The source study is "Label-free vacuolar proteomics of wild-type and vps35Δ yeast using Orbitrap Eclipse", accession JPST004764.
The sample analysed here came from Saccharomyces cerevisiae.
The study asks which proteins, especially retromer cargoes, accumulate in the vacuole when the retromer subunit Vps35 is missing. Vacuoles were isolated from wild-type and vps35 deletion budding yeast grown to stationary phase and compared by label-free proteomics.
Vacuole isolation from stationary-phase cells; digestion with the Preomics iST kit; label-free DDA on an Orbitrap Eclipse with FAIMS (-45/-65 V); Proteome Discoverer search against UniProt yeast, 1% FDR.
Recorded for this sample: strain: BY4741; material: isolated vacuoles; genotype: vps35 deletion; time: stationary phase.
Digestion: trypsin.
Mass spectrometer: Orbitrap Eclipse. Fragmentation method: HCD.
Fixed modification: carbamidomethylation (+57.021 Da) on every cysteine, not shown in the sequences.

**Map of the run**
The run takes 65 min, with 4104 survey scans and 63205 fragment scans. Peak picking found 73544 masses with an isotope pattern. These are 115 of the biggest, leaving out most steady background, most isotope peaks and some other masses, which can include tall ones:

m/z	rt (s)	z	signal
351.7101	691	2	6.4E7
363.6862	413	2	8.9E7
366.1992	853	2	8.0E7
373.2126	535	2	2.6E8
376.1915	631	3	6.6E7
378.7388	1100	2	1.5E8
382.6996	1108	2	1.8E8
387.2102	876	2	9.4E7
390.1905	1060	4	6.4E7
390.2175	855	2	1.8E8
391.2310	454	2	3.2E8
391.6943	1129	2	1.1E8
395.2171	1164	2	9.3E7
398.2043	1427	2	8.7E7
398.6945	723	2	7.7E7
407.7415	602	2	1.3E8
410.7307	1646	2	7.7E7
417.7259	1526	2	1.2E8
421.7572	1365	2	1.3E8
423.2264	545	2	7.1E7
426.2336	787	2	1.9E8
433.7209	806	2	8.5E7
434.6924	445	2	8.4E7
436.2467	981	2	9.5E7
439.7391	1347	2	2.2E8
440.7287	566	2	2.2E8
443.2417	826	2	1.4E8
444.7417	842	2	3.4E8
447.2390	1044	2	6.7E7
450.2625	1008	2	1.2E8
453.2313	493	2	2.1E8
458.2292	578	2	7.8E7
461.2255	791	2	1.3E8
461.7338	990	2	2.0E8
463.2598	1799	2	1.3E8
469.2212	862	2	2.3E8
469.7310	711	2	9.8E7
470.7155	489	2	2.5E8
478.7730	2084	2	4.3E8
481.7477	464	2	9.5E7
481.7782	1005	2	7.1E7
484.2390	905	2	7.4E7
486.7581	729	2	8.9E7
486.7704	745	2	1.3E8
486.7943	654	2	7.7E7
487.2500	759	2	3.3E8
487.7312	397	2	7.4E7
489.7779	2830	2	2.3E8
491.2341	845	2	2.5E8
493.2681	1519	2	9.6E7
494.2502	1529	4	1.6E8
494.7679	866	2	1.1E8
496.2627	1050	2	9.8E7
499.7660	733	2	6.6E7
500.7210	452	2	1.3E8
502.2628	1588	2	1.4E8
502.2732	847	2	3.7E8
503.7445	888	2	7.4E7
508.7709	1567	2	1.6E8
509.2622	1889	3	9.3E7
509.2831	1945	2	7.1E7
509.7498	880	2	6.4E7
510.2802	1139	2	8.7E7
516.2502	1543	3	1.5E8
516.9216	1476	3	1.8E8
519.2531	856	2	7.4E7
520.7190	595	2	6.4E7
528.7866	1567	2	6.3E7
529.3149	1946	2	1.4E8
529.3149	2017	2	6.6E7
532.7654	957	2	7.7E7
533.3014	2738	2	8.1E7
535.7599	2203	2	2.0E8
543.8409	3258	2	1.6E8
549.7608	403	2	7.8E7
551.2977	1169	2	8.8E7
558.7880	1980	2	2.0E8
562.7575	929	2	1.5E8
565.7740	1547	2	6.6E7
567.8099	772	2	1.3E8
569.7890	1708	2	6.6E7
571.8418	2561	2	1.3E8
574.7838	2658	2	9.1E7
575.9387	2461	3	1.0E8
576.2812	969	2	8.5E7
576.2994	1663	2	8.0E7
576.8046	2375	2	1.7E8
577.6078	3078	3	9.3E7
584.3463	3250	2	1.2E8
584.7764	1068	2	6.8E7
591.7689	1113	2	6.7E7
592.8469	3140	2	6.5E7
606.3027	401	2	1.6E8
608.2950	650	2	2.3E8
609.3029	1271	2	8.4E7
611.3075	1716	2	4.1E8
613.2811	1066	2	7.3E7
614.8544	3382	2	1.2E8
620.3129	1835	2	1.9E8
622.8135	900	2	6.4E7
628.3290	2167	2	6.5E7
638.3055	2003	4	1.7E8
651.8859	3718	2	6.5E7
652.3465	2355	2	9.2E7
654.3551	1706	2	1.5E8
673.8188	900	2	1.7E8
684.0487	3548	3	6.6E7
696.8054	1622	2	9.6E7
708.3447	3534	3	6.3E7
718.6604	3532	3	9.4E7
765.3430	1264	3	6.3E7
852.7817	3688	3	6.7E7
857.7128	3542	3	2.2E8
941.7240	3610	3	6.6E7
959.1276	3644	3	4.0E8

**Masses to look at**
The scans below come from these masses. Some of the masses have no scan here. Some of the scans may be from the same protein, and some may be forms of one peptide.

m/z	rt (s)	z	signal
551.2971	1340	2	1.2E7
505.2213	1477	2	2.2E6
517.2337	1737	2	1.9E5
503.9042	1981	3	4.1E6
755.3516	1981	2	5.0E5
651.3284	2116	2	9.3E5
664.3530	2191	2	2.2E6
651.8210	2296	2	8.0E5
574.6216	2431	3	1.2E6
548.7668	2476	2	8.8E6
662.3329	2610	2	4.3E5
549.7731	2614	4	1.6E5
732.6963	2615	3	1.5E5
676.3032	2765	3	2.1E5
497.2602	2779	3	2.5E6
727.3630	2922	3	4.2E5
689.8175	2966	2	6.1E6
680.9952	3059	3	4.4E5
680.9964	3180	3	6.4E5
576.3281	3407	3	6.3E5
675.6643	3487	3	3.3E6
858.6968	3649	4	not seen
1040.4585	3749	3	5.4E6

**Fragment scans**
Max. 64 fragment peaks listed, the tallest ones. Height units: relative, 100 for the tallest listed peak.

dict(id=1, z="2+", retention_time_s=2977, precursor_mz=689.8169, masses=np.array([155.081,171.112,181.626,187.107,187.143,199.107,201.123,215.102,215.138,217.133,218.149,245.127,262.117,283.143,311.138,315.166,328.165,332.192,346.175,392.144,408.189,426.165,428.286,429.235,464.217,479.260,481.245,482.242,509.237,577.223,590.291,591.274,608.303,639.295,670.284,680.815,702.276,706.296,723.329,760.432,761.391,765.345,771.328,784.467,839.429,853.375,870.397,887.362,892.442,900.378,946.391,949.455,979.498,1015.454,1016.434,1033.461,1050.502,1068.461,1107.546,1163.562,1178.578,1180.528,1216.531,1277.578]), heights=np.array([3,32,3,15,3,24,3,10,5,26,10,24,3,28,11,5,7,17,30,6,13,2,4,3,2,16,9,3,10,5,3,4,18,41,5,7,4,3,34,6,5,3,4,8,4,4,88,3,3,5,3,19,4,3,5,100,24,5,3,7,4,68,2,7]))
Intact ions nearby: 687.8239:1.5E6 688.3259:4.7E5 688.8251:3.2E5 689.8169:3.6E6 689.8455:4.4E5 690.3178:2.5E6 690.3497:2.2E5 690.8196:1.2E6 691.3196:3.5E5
Leading candidate: TPFYFDEFNAK
Match confidence: 99%
Source protein: Ectonucleotide pyrophosphatase/phosphodiesterase 1 (NPP1, P25353)
Peak assignments: [(218.15, "y2"), (332.19, "y3"), (479.26, "y4"), (608.30, "y5"), (723.33, "y6"), (870.40, "y7"), (1033.46, "y8"), (1180.53, "y9"), (1277.58, "y10"), (639.30, "y10^2"), (199.11, "b2"), (346.18, "b3"), (509.24, "b4"), (771.33, "b6"), (900.38, "b7"), (201.12, "y2-NH3"), (315.17, "y3-NH3"), (590.29, "y5-H2O"), (591.27, "y5-NH3"), (706.30, "y6-NH3"), (853.38, "y7-NH3"), (1015.45, "y8-H2O"), (1016.43, "y8-NH3"), (328.17, "b3-H2O"), (171.11, "a2"), (481.25, "a4"), (680.82, "parent-H2O^2"), (217.13, "internal PF-CO"), (245.13, "internal PF"), (262.12, "internal FN"), (283.14, "internal FY-CO"), (311.14, "internal FY"), (392.14, "internal FDE"), (408.19, "internal PFY"), (426.17, "internal YFD"), (670.28, "internal PFYFD")]
Apparently also in the isolation window: DVITGMNNWSIK, 2+, precursor 689.34. Ions: b2 215.10, b4 429.24, y6 761.39, y8 949.46, y9 1050.50

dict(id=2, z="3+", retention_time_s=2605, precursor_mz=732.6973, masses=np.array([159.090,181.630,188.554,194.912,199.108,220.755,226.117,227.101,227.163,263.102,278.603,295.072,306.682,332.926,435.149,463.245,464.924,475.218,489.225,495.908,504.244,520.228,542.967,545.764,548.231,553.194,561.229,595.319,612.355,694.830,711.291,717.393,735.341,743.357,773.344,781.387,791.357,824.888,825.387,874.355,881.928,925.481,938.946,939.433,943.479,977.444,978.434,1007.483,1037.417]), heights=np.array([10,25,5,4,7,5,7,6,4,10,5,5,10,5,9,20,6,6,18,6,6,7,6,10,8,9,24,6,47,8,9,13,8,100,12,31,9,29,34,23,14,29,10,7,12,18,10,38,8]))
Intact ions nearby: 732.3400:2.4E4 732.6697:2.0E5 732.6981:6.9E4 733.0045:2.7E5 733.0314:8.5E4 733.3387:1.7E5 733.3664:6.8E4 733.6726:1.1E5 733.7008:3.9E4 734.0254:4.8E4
Leading candidate: NHHMASIWIVPEPGYAVM(ox)K
Match confidence: 90%
Source protein: Ectonucleotide pyrophosphatase/phosphodiesterase 1 (NPP1, P25353)
Peak assignments: [(781.39, "y7"), (1007.48, "y9"), (504.24, "y9^2"), (791.36, "b7"), (977.44, "b8"), (489.23, "b8^2"), (545.76, "b9^2"), (717.39, "y7-CH4SO"), (943.48, "y9-CH4SO"), (773.34, "b7-H2O"), (159.09, "imm. W")]
Apparently also in the isolation window: GDFDLYPQGYDPTDPSRPR, 3+, precursor 732.67. Ions: b4 435.15, b5 548.23, y5 612.36, b6 711.29, y8 925.48

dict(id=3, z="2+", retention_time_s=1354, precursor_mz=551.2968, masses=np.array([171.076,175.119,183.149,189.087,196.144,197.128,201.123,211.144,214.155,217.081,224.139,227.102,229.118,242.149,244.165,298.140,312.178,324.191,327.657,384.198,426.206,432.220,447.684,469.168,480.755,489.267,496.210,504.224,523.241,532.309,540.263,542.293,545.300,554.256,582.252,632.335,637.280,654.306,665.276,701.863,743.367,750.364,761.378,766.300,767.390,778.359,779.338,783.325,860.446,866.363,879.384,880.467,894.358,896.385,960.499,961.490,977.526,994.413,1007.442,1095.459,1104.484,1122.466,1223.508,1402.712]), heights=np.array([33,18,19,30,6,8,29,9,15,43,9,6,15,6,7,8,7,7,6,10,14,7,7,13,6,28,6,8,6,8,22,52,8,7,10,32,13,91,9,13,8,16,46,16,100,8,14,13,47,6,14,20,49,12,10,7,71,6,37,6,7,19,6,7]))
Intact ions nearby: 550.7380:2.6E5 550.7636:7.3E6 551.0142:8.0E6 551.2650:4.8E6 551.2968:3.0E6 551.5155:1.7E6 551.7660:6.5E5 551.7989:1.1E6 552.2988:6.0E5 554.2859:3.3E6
Leading candidate: QLVESLQER
Match confidence: 99%
Source protein: Ectonucleotide pyrophosphatase/phosphodiesterase 1 (NPP1, P25353)
Peak assignments: [(175.12, "y1"), (432.22, "y3"), (545.30, "y4"), (632.34, "y5"), (761.38, "y6"), (860.45, "y7"), (242.15, "b2"), (743.37, "y6-H2O"), (224.14, "b2-H2O"), (324.19, "b3-NH3"), (540.26, "b5-NH3"), (214.16, "a2"), (542.29, "parent-H2O^2")]

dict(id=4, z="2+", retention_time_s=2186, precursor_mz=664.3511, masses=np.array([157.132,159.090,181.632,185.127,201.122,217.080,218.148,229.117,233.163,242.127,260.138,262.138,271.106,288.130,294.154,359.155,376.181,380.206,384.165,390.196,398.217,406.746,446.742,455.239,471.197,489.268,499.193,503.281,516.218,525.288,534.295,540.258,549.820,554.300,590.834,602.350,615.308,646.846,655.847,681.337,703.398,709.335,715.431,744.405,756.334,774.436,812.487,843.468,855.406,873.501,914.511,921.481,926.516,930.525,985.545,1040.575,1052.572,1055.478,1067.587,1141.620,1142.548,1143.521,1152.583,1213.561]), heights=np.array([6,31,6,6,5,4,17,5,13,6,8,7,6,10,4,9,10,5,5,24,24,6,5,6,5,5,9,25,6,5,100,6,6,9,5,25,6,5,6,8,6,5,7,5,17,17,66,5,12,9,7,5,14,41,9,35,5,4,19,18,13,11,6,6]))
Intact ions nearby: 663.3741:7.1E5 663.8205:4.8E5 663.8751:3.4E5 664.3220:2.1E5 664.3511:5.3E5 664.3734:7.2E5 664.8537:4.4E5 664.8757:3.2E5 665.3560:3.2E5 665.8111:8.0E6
Leading candidate: WTNNPIVIGDAK
Match confidence: 99%
Source protein: Ectonucleotide pyrophosphatase/phosphodiesterase 1 (NPP1, P25353)
Peak assignments: [(218.15, "y2"), (390.20, "y4"), (503.28, "y5"), (602.35, "y6"), (715.43, "y7"), (812.49, "y8"), (406.75, "y8^2"), (926.52, "y9"), (1040.58, "y10"), (1141.62, "y11"), (288.13, "b2"), (516.22, "b4"), (201.12, "y2-NH3"), (384.17, "b3-H2O"), (499.19, "b4-NH3"), (709.34, "b6-NH3"), (921.48, "b8-NH3"), (260.14, "a2"), (655.85, "parent-NH3^2"), (159.09, "imm. W")]

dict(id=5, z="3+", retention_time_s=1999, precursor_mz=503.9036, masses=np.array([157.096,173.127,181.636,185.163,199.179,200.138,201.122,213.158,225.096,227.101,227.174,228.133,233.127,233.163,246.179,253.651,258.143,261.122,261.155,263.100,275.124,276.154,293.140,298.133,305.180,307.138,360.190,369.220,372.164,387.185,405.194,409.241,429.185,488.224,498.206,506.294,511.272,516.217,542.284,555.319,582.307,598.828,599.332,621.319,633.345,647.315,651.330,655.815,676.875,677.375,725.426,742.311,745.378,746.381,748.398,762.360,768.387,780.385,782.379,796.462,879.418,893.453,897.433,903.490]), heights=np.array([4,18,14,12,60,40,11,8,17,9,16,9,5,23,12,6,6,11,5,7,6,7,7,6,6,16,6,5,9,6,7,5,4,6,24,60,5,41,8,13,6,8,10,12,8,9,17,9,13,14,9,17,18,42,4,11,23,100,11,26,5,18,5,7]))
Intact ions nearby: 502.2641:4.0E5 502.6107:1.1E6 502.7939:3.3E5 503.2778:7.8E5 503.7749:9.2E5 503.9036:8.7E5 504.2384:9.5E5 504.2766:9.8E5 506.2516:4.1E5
Leading candidate: SHFGSPEFDPYVK
Match confidence: 99%
Source protein: Ectonucleotide pyrophosphatase/phosphodiesterase 1 (NPP1, P25353)
Peak assignments: [(246.18, "y2"), (409.24, "y3"), (506.29, "y4"), (253.65, "y4^2"), (621.32, "y5"), (768.39, "y6"), (897.43, "y7"), (225.10, "b2"), (372.16, "b3"), (429.19, "b4"), (516.22, "b5"), (307.14, "b6^2"), (742.31, "b7"), (879.42, "y7-H2O"), (498.21, "b5-H2O"), (298.13, "b6-H2O^2"), (488.22, "a5"), (360.19, "internal PYV")]

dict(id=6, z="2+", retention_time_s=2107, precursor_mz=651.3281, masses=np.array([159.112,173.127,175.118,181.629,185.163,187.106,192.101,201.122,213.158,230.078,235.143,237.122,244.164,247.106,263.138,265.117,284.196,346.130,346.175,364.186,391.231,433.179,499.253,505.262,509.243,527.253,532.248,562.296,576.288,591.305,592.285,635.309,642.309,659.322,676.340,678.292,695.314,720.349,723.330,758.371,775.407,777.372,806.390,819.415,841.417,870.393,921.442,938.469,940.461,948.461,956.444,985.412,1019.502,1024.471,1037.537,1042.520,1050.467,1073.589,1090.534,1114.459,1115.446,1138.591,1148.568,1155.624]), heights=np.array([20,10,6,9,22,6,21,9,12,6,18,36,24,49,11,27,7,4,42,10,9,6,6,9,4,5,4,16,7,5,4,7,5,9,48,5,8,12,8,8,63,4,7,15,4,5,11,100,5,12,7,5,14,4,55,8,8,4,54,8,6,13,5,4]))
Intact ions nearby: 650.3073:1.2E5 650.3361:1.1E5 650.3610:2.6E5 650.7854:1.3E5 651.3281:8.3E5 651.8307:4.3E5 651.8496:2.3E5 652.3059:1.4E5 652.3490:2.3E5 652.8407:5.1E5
Leading candidate: YTVYVNGNFPK
Match confidence: 99%
Source protein: Ectonucleotide pyrophosphatase/phosphodiesterase 1 (NPP1, P25353)
Peak assignments: [(244.16, "y2"), (391.23, "y3"), (562.30, "y5"), (676.34, "y6"), (775.41, "y7"), (938.47, "y8"), (1037.54, "y9"), (1138.59, "y10"), (265.12, "b2"), (364.19, "b3"), (527.25, "b4"), (921.44, "y8-NH3"), (247.11, "b2-H2O"), (346.18, "b3-H2O"), (509.24, "b4-H2O"), (723.33, "b6-NH3"), (237.12, "a2"), (499.25, "a4"), (173.13, "internal TV-CO"), (201.12, "internal TV"), (235.14, "internal VY-CO"), (263.14, "internal VY"), (433.18, "internal NGNF")]

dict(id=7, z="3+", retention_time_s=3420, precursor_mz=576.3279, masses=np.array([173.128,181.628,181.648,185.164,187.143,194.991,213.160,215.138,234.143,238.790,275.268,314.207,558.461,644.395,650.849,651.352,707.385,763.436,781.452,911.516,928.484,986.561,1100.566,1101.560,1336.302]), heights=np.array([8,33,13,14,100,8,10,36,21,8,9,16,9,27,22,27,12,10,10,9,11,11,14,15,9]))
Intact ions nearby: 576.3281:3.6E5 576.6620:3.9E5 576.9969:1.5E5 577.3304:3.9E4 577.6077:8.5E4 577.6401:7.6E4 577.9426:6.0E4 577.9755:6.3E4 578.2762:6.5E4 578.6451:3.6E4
Leading candidate: TIVISLDGFHPSLISK
Match confidence: 90%
Source protein: Ectonucleotide pyrophosphatase/phosphodiesterase 1 (NPP1, P25353)
Peak assignments: [(234.14, "y2"), (644.40, "y6"), (781.45, "y7"), (1100.57, "y10"), (650.85, "y12^2"), (707.39, "y13^2"), (215.14, "b2"), (314.21, "b3"), (763.44, "y7-H2O"), (187.14, "a2"), (185.16, "internal IV-CO"), (213.16, "internal IV"), (651.35, "y12^2 isotope"), (1101.56, "y10 isotope")]

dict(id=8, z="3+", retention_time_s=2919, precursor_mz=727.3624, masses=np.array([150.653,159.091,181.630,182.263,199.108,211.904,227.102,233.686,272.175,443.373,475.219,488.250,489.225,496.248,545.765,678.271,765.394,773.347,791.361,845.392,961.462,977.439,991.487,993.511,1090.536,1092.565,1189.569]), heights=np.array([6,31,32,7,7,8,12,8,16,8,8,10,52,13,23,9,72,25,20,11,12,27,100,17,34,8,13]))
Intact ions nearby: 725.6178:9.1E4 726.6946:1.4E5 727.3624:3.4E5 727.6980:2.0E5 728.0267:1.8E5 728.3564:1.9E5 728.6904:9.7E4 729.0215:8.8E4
Against scan 2, the neutral mass is about 16.00 Da lighter. The peaks in common include scan 2's b7, b8, b8^2 and b9^2. Moved by the same mass, divided by the ion's charge: that scan's y7 to 765.39, y9 to 991.49, y9^2 to 496.25.
Leading candidate: NHHMASIWIVPEPGYAVMK
Match confidence: 90%
Source protein: Ectonucleotide pyrophosphatase/phosphodiesterase 1 (NPP1, P25353)
Peak assignments: [(765.39, "y7"), (991.49, "y9"), (496.25, "y9^2"), (678.27, "b6"), (791.36, "b7"), (977.44, "b8"), (489.23, "b8^2"), (545.77, "b9^2"), (773.35, "b7-H2O"), (1090.54, "parent^2"), (199.11, "internal PE-CO"), (227.10, "internal PE"), (488.25, "internal PGYAV"), (159.09, "imm. W")]

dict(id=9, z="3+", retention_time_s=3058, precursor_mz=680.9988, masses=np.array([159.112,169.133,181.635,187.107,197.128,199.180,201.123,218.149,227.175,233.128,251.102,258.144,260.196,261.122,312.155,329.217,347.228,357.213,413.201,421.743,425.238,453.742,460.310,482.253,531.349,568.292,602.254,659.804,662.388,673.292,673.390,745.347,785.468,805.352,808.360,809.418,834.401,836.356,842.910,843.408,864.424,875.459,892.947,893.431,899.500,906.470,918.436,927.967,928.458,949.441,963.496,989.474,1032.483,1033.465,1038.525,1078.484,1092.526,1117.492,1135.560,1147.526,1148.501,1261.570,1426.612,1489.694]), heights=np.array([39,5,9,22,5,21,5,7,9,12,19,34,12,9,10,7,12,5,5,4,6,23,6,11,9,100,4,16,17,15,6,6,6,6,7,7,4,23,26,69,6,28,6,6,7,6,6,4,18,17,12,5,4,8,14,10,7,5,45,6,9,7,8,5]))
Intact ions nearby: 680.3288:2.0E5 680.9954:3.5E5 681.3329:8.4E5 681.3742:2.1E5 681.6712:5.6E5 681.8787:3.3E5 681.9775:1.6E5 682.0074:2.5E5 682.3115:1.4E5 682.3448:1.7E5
Leading candidate: DYVSHAYLEGPM(ox)MAISLK
Match confidence: 95%
Source protein: Ectonucleotide pyrophosphatase/phosphodiesterase 1 (NPP1, P25353)
Peak assignments: [(260.20, "y2"), (347.23, "y3"), (460.31, "y4"), (531.35, "y5"), (662.39, "y6"), (809.42, "y7"), (906.47, "y8"), (453.74, "y8^2"), (963.50, "y9"), (482.25, "y9^2"), (602.25, "b5"), (673.29, "b6"), (836.36, "b7"), (949.44, "b8"), (1078.48, "b9"), (329.22, "y3-H2O"), (421.74, "y8-CH4SO^2"), (899.50, "y9-CH4SO"), (1117.49, "b10-H2O"), (251.10, "a2"), (808.36, "a7")]

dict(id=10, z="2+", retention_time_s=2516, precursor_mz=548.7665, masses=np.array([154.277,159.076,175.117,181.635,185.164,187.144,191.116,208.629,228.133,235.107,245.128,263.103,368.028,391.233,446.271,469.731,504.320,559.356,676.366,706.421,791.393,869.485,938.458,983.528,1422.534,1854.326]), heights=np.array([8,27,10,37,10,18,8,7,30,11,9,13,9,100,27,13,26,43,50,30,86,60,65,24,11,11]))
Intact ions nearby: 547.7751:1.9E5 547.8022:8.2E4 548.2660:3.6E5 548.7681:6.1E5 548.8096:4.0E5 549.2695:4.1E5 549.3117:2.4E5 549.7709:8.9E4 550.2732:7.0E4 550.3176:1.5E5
Leading candidate: SAFDGDIPFK
Match confidence: 99%
Source protein: Ectonucleotide pyrophosphatase/phosphodiesterase 1 (NPP1, P25353)
Peak assignments: [(391.23, "y3"), (504.32, "y4"), (676.37, "y6"), (791.39, "y7"), (938.46, "y8"), (469.73, "y8^2"), (159.08, "b2"), (235.11, "internal FD-CO"), (245.13, "internal PF"), (263.10, "internal FD")]

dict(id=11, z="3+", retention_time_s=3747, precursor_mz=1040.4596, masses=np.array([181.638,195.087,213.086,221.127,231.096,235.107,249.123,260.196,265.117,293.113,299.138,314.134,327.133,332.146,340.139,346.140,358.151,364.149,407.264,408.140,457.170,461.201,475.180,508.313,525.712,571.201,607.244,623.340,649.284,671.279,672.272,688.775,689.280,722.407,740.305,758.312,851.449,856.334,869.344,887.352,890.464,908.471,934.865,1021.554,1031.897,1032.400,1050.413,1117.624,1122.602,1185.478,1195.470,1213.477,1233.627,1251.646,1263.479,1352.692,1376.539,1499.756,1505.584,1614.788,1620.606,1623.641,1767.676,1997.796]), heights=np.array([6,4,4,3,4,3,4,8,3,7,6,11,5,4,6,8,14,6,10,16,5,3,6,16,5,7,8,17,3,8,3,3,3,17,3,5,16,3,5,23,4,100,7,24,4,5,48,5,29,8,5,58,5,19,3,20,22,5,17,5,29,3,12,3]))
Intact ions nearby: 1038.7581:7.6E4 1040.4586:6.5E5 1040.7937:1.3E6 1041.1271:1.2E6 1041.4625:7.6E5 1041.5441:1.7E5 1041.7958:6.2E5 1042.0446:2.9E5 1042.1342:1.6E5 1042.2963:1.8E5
Leading candidate: HGYPSESEYYYEDFTETLGEVDTFLK
Match confidence: 99%
Source protein: Ectonucleotide pyrophosphatase/phosphodiesterase 1 (NPP1, P25353)
Peak assignments: [(260.20, "y2"), (407.26, "y3"), (508.31, "y4"), (623.34, "y5"), (722.41, "y6"), (851.45, "y7"), (908.47, "y8"), (1021.55, "y9"), (1122.60, "y10"), (1251.65, "y11"), (1352.69, "y12"), (1499.76, "y13"), (1614.79, "y14"), (195.09, "b2"), (358.15, "b3"), (671.28, "b6"), (758.31, "b7"), (887.35, "b8"), (1050.41, "b9"), (525.71, "b9^2"), (1213.48, "b10"), (607.24, "b10^2"), (1376.54, "b11"), (688.78, "b11^2"), (1505.58, "b12"), (1620.61, "b13"), (1767.68, "b14"), (934.87, "b15^2"), (890.46, "y8-H2O"), (1233.63, "y11-H2O"), (340.14, "b3-H2O"), (327.13, "b6-H2O^2"), (740.31, "b7-H2O"), (869.34, "b8-H2O"), (1032.40, "b9-H2O"), (1195.47, "b10-H2O"), (1185.48, "a10"), (213.09, "internal TE-H2O"), (221.13, "internal FT-CO"), (231.10, "internal TE"), (249.12, "internal FT"), (265.12, "internal EY-CO"), (293.11, "internal EY"), (314.13, "internal PSE"), (332.15, "internal TET"), (346.14, "internal DFT-H2O"), (364.15, "internal DFT"), (408.14, "internal YED"), (571.20, "internal YYED"), (689.28, "b11^2 isotope")]

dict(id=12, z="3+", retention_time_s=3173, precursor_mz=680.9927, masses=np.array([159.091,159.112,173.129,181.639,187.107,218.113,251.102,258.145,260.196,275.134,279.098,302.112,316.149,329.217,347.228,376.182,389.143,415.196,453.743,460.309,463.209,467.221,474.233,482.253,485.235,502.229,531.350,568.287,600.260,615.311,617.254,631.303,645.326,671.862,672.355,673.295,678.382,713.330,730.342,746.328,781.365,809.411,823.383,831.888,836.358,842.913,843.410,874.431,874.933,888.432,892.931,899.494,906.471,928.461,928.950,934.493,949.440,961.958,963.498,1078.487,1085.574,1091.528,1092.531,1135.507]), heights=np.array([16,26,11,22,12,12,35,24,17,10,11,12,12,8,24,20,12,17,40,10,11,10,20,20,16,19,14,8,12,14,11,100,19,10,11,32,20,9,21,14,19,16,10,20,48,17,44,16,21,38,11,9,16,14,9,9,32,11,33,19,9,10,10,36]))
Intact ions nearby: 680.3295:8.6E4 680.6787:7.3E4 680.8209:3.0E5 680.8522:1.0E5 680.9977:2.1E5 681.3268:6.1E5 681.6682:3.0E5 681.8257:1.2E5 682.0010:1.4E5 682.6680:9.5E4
The same precursor as scan 9, but 2 min later. A modification may sit on another residue here, which would move the fragments between the two sites. Recurring here: scan 9's y3, y4, y5, y7, y8, y8^2, y9 and y9^2.
Leading candidate: DYVSHAYLEGPMM(ox)AISLK
Match confidence: 90%
Other contenders: DYVSHAYLEGPM(ox)MAISLK (5%)
The site of the modification is ambiguous.
Source protein: Ectonucleotide pyrophosphatase/phosphodiesterase 1 (NPP1, P25353)
Peak assignments (best match): [(260.20, "y2"), (347.23, "y3"), (460.31, "y4"), (531.35, "y5"), (678.38, "y6"), (809.41, "y7"), (906.47, "y8"), (453.74, "y8^2"), (963.50, "y9"), (482.25, "y9^2"), (1092.53, "y10"), (279.10, "b2"), (673.30, "b6"), (836.36, "b7"), (949.44, "b8"), (1078.49, "b9"), (1135.51, "b10"), (329.22, "y3-H2O"), (899.49, "y9-CH4SO"), (251.10, "a2")]

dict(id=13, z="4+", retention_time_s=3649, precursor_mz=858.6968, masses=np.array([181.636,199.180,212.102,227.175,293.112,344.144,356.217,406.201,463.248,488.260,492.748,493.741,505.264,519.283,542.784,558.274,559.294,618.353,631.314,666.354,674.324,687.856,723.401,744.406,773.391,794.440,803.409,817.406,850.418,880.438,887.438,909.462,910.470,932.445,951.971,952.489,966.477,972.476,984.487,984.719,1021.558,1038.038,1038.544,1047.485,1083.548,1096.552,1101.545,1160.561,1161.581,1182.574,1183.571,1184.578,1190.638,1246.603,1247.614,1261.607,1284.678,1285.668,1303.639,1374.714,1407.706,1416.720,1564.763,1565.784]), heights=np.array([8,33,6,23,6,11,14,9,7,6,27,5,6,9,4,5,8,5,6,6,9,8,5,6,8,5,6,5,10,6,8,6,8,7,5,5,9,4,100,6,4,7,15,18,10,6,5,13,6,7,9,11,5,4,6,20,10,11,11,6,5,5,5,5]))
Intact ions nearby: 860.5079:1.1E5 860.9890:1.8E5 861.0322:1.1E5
Leading candidate: IIEYVDMSTLNERPQLILGYVPNVDAFGHK
Match confidence: 99%
Source protein: Ectonucleotide pyrophosphatase/phosphodiesterase 1 (NPP1, P25353)
Peak assignments: [(488.26, "y4"), (559.29, "y5"), (674.32, "y6"), (773.39, "y7"), (887.44, "y8"), (984.49, "y9"), (492.75, "y9^2"), (1083.55, "y10"), (1303.64, "y12"), (1416.72, "y13"), (1190.64, "y21^2"), (1284.68, "y23^2"), (1407.71, "y25^2"), (227.18, "b2"), (356.22, "b3"), (519.28, "b4"), (618.35, "b5"), (1564.76, "b13"), (966.48, "y9-H2O"), (1261.61, "b11-H2O"), (1565.78, "b28-H2O^2"), (199.18, "a2"), (212.10, "internal PN"), (293.11, "internal EY"), (505.26, "internal IEYV")]

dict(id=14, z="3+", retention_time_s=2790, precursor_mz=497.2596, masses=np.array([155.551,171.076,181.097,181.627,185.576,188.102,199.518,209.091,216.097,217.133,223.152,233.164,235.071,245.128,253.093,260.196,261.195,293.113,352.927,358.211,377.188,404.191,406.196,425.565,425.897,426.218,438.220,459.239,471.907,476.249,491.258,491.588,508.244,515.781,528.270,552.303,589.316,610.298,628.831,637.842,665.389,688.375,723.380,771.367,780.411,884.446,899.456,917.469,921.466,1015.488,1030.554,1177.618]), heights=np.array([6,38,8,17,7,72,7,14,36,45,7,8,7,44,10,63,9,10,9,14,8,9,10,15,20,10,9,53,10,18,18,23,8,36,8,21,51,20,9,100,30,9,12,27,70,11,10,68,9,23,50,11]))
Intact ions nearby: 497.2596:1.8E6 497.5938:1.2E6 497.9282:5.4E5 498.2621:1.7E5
Leading candidate: NTPFLHDLYELK
Match confidence: 99%
Source protein: Ectonucleotide pyrophosphatase/phosphodiesterase 1 (NPP1, P25353)
Peak assignments: [(260.20, "y2"), (552.30, "y4"), (665.39, "y5"), (780.41, "y6"), (917.47, "y7"), (459.24, "y7^2"), (1030.55, "y8"), (515.78, "y8^2"), (1177.62, "y9"), (589.32, "y9^2"), (637.84, "y10^2"), (425.57, "y10^3"), (216.10, "b2"), (899.46, "y7-H2O"), (628.83, "y10-H2O^2"), (404.19, "b7-H2O^2"), (188.10, "a2"), (491.26, "parent-H2O^3"), (491.59, "parent-NH3^3"), (217.13, "internal PF-CO"), (245.13, "internal PF"), (253.09, "internal HD"), (293.11, "internal YE"), (358.21, "internal PFL"), (406.20, "internal LYE"), (610.30, "internal PFLHD"), (723.38, "internal PFLHDL"), (425.90, "y10^3 isotope")]

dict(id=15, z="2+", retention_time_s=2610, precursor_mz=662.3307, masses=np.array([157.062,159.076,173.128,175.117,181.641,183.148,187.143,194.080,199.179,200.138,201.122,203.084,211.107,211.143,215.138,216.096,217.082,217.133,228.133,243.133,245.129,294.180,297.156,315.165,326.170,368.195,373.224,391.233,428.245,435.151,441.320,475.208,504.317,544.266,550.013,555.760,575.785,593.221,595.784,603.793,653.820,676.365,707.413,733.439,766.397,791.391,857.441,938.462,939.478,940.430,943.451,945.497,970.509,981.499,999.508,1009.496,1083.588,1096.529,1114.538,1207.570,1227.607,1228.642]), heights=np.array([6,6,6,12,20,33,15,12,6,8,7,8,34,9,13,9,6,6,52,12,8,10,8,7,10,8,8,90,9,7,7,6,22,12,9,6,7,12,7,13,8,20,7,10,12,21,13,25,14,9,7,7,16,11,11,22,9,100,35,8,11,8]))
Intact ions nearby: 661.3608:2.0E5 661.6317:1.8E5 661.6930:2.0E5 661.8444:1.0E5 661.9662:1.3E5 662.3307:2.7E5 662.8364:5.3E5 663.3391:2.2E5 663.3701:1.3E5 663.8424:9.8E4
Compared with scan 10, the neutral mass is about 227.13 Da heavier. The peaks in common include that scan's y3, y4, y6, y7 and y8.
Leading candidate: VQSAFDGDIPFK
Match confidence: 99%
Source protein: Ectonucleotide pyrophosphatase/phosphodiesterase 1 (NPP1, P25353)
Peak assignments: [(294.18, "y2"), (391.23, "y3"), (504.32, "y4"), (676.37, "y6"), (791.39, "y7"), (938.46, "y8"), (1009.50, "y9"), (1096.53, "y10"), (228.13, "b2"), (315.17, "b3"), (373.22, "y3-H2O"), (1207.57, "y11-NH3"), (603.79, "y11-H2O^2"), (211.11, "b2-NH3"), (297.16, "b3-H2O"), (368.20, "b4-H2O"), (200.14, "a2"), (653.82, "parent-NH3^2"), (159.08, "internal SA"), (183.15, "internal IP-CO"), (211.14, "internal IP"), (216.10, "internal QS"), (217.13, "internal PF-CO"), (245.13, "internal PF"), (326.17, "internal DIP"), (435.15, "internal FDGD")]

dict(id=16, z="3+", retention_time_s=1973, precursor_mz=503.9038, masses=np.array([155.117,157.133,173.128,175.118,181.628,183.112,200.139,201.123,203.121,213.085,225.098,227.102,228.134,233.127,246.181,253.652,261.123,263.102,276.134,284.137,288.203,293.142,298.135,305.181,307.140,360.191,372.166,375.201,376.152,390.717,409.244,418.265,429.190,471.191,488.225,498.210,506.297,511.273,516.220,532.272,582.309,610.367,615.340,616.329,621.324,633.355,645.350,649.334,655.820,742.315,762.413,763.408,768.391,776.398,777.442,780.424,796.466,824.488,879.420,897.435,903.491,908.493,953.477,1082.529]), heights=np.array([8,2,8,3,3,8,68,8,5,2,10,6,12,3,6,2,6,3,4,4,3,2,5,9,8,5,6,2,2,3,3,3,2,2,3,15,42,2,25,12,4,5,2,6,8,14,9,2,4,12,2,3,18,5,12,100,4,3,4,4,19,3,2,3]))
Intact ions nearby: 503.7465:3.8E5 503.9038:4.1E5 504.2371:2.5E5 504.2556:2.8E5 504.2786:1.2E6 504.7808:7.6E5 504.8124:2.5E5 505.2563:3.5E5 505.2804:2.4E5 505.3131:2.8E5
The same precursor as scan 5 and at about the same time. The peaks in common include scan 5's b7, y2, y3, y4, y4^2, y5, y6 and y7.
Leading candidate: SHFGSPEFDPYVK
Match confidence: 99%
Source protein: Ectonucleotide pyrophosphatase/phosphodiesterase 1 (NPP1, P25353)
Peak assignments: [(246.18, "y2"), (409.24, "y3"), (506.30, "y4"), (253.65, "y4^2"), (621.32, "y5"), (768.39, "y6"), (897.44, "y7"), (225.10, "b2"), (372.17, "b3"), (429.19, "b4"), (516.22, "b5"), (307.14, "b6^2"), (742.32, "b7"), (879.42, "y7-H2O"), (498.21, "b5-H2O"), (298.14, "b6-H2O^2"), (488.23, "a5"), (360.19, "internal PYV"), (376.15, "internal DPY")]

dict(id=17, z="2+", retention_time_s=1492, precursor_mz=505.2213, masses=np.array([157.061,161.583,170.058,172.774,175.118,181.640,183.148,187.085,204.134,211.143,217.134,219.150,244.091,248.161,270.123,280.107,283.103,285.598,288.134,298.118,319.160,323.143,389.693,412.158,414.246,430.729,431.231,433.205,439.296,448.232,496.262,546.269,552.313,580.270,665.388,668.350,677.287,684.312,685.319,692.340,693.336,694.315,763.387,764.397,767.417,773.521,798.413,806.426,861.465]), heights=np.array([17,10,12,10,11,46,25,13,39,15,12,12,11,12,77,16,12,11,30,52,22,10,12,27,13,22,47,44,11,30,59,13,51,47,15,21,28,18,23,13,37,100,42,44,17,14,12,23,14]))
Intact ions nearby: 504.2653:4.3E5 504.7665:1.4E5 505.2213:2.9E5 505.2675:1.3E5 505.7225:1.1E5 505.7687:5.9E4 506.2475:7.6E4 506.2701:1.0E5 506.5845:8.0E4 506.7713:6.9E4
Leading candidate: EWNFNDGK
Match confidence: 99%
Source protein: Ectonucleotide pyrophosphatase/phosphodiesterase 1 (NPP1, P25353)
Peak assignments: [(204.13, "y2"), (319.16, "y3"), (433.21, "y4"), (580.27, "y5"), (694.32, "y6"), (677.29, "y6-NH3"), (298.12, "b2-H2O"), (412.16, "b3-H2O"), (288.13, "a2")]

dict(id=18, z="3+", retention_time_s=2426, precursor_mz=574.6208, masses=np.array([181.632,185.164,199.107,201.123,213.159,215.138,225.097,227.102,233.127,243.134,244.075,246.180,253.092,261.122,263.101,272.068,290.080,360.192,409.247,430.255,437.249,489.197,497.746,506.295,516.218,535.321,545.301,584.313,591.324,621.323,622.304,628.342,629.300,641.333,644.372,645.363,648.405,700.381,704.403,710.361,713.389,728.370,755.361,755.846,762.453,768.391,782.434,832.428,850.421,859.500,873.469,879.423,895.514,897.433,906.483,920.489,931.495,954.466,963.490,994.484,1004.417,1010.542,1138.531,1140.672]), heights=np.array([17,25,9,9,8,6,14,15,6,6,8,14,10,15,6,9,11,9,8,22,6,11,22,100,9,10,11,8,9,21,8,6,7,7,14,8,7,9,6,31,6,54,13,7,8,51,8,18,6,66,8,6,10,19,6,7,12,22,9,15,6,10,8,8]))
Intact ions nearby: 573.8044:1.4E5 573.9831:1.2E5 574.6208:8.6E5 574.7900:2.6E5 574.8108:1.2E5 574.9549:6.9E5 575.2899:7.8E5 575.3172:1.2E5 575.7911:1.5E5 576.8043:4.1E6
Against scan 16, this peptide measures about 212.15 Da heavier. Recurring here: that scan's y2, y3, y4, y5, y6 and y7. Moved by the same mass: that scan's b2 to 437.25 (b4 here), b3 to 584.31 (b5 here), b4 to 641.33 (b6 here), b5 to 728.37 (b7 here), b7 to 954.47 (b9 here).
Leading candidate: VLSHFGSPEFDPYVK
Match confidence: 99%
Source protein: Ectonucleotide pyrophosphatase/phosphodiesterase 1 (NPP1, P25353)
Peak assignments: [(246.18, "y2"), (409.25, "y3"), (506.30, "y4"), (621.32, "y5"), (768.39, "y6"), (897.43, "y7"), (994.48, "y8"), (497.75, "y8^2"), (1138.53, "y10"), (213.16, "b2"), (437.25, "b4"), (584.31, "b5"), (641.33, "b6"), (728.37, "b7"), (954.47, "b9"), (879.42, "y7-H2O"), (710.36, "b7-H2O"), (185.16, "a2"), (199.11, "internal PE-CO"), (201.12, "internal LS"), (225.10, "internal SH"), (227.10, "internal PE"), (233.13, "internal PY-CO"), (261.12, "internal PY"), (263.10, "internal FD"), (360.19, "internal PYV"), (489.20, "internal PEFD")]

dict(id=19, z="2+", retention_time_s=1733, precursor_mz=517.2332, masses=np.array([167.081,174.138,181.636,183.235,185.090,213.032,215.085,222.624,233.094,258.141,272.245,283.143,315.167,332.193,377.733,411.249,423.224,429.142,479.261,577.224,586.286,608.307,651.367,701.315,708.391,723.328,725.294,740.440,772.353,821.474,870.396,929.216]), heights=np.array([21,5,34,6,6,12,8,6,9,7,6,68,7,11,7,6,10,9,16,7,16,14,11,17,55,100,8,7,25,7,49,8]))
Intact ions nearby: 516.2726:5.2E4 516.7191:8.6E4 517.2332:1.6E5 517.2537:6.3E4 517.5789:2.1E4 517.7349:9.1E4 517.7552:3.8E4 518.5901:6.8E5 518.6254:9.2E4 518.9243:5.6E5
Against scan 1, the neutral mass is about 345.17 Da lighter. The peaks in common include scan 1's y3, y4, y5, y6 and y7.
Leading candidate: YFDEFNAK
Match confidence: 99%
Source protein: Ectonucleotide pyrophosphatase/phosphodiesterase 1 (NPP1, P25353)
Peak assignments: [(332.19, "y3"), (479.26, "y4"), (608.31, "y5"), (723.33, "y6"), (870.40, "y7"), (315.17, "y3-NH3"), (283.14, "a2")]

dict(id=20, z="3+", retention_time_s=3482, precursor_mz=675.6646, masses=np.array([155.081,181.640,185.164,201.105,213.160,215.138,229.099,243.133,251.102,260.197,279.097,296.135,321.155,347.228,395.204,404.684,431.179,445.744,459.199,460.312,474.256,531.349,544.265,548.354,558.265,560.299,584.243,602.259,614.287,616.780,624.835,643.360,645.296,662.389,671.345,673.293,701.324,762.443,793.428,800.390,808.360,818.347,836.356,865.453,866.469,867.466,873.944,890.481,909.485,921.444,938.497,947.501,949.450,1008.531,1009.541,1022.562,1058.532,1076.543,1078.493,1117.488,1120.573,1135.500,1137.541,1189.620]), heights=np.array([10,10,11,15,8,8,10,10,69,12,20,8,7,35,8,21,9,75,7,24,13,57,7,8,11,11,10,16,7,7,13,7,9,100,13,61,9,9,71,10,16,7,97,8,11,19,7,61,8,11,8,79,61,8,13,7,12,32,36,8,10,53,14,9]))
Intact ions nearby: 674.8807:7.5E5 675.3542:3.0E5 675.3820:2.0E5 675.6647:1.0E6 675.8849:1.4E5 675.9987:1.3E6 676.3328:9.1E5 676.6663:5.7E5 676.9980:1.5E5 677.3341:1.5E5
Against scan 12, the neutral mass is about 15.98 Da lighter. The peaks in common include that scan's b2, b6, b7, b10, y2, y3, y4 and y5. Moved by the same mass, divided by the ion's charge: scan 12's y6 to 662.39, y7 to 793.43, y8 to 890.48, y8^2 to 445.74, y9 to 947.50.
Leading candidate: DYVSHAYLEGPMMAISLK
Match confidence: 99%
Source protein: Ectonucleotide pyrophosphatase/phosphodiesterase 1 (NPP1, P25353)
Peak assignments: [(260.20, "y2"), (347.23, "y3"), (460.31, "y4"), (531.35, "y5"), (662.39, "y6"), (793.43, "y7"), (890.48, "y8"), (445.74, "y8^2"), (947.50, "y9"), (474.26, "y9^2"), (1076.54, "y10"), (1189.62, "y11"), (873.94, "y16^2"), (279.10, "b2"), (602.26, "b5"), (673.29, "b6"), (836.36, "b7"), (1135.50, "b10"), (616.78, "b11^2"), (1058.53, "y10-H2O"), (584.24, "b5-H2O"), (818.35, "b7-H2O"), (1117.49, "b10-H2O"), (251.10, "a2"), (645.30, "a6"), (808.36, "a7"), (155.08, "internal GP"), (201.11, "internal PM-CO"), (215.14, "internal LE-CO"), (229.10, "internal PM"), (243.13, "internal LE"), (296.14, "internal SHA"), (395.20, "internal VSHA"), (431.18, "internal PMMA"), (459.20, "internal SHAY"), (544.27, "internal PMMAI")]

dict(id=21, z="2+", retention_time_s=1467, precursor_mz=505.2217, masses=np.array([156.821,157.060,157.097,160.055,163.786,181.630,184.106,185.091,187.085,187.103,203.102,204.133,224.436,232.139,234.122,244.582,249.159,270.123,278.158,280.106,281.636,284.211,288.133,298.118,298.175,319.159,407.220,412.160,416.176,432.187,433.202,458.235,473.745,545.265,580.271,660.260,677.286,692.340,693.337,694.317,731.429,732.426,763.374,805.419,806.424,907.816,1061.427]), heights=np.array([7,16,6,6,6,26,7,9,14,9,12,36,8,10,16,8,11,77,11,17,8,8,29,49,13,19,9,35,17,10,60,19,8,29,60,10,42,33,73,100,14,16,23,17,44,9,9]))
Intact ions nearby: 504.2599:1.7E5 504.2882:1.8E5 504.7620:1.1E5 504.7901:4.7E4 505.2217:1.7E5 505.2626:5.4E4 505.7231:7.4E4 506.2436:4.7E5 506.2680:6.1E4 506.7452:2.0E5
The same precursor as scan 17 and at about the same time. The peaks in common include scan 17's y2, y3, y4, y5 and y6.
Leading candidate: EWNFNDGK
Match confidence: 99%
Source protein: Ectonucleotide pyrophosphatase/phosphodiesterase 1 (NPP1, P25353)
Peak assignments: [(204.13, "y2"), (319.16, "y3"), (433.20, "y4"), (580.27, "y5"), (694.32, "y6"), (416.18, "y4-NH3"), (281.64, "y5-H2O^2"), (677.29, "y6-NH3"), (432.19, "y7-NH3^2"), (298.12, "b2-H2O"), (412.16, "b3-H2O"), (288.13, "a2")]

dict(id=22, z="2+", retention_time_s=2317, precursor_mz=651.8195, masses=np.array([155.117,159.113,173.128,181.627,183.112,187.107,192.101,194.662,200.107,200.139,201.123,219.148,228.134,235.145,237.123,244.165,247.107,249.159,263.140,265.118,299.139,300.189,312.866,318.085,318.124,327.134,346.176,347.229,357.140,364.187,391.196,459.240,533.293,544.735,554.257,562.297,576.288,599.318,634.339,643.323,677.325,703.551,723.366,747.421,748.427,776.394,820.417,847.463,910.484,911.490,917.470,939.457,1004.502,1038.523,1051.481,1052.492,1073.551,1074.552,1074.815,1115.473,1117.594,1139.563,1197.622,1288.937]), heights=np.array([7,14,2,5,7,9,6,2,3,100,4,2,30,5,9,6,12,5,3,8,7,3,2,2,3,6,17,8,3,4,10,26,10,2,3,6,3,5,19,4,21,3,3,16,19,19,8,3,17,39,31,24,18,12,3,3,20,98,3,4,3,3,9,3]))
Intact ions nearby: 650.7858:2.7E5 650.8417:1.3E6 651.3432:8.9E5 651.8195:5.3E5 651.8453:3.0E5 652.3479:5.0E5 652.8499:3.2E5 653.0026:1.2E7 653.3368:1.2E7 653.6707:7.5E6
Compared with scan 6, this peptide measures about 0.98 Da heavier. Shared peaks include that scan's b2, b3, y2 and y5. Shifted by that mass: scan 6's y6 to 677.33, y7 to 776.39, y8 to 939.46, y9 to 1038.52, y10 to 1139.56.
Leading candidate: YTVYVN(deam)GNFPK
Match confidence: 99%
Source protein: Ectonucleotide pyrophosphatase/phosphodiesterase 1 (NPP1, P25353)
Peak assignments: [(244.17, "y2"), (562.30, "y5"), (677.33, "y6"), (776.39, "y7"), (939.46, "y8"), (1038.52, "y9"), (1139.56, "y10"), (265.12, "b2"), (364.19, "b3"), (247.11, "b2-H2O"), (346.18, "b3-H2O"), (237.12, "a2")]

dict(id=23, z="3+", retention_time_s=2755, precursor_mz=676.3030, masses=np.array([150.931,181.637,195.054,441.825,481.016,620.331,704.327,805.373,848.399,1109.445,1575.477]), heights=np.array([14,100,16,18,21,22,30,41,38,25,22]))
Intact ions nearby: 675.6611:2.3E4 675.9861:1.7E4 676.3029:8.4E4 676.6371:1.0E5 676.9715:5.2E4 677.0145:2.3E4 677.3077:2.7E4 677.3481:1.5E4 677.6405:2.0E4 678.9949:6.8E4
Leading candidate: SEDPFRDDFITDEDAVR
Match confidence: 90%
Source protein: Ectonucleotide pyrophosphatase/phosphodiesterase 1 (NPP1, P25353)
Peak assignments: [(704.33, "y6"), (805.37, "y7"), (848.40, "y14^2"), (1109.45, "b9")]

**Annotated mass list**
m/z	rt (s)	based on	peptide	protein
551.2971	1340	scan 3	QLVESLQER	NPP1
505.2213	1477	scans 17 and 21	EWNFNDGK	NPP1
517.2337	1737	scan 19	YFDEFNAK	NPP1
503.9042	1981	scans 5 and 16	SHFGSPEFDPYVK	NPP1
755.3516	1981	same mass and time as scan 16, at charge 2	SHFGSPEFDPYVK	NPP1
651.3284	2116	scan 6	YTVYVNGNFPK	NPP1
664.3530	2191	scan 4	WTNNPIVIGDAK	NPP1
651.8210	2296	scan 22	YTVYVN(deam)GNFPK	NPP1
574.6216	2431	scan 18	VLSHFGSPEFDPYVK	NPP1
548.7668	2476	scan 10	SAFDGDIPFK	NPP1
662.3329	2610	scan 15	VQSAFDGDIPFK	NPP1
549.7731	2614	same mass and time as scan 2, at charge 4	NHHMASIWIVPEPGYAVM(ox)K	NPP1
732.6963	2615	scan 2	NHHMASIWIVPEPGYAVM(ox)K	NPP1
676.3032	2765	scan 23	SEDPFRDDFITDEDAVR	NPP1
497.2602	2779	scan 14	NTPFLHDLYELK	NPP1
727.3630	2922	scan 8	NHHMASIWIVPEPGYAVMK	NPP1
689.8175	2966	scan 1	TPFYFDEFNAK	NPP1
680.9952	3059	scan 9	DYVSHAYLEGPM(ox)MAISLK	NPP1
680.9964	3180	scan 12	DYVSHAYLEGPMM(ox)AISLK (site uncertain)	NPP1
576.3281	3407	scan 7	TIVISLDGFHPSLISK	NPP1
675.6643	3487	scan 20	DYVSHAYLEGPMMAISLK	NPP1
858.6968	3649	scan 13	IIEYVDMSTLNERPQLILGYVPNVDAFGHK	NPP1
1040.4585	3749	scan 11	HGYPSESEYYYEDFTETLGEVDTFLK	NPP1

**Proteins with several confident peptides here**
- Scans 1, 2, 3, 4, 5, 6, 7, 8, 9, 10, 11, 12, 13, 14, 15, 16, 17, 18, 19, 20, 21, 22 and 23: 17 peptides of Ectonucleotide pyrophosphatase/phosphodiesterase 1 (NPP1, P25353). These scans cover residues 18-34, 55-66, 144-158, 170-185, 187-198, 273-284, 318-328, 338-402, 441-458 and 479-516 of its 742 residues.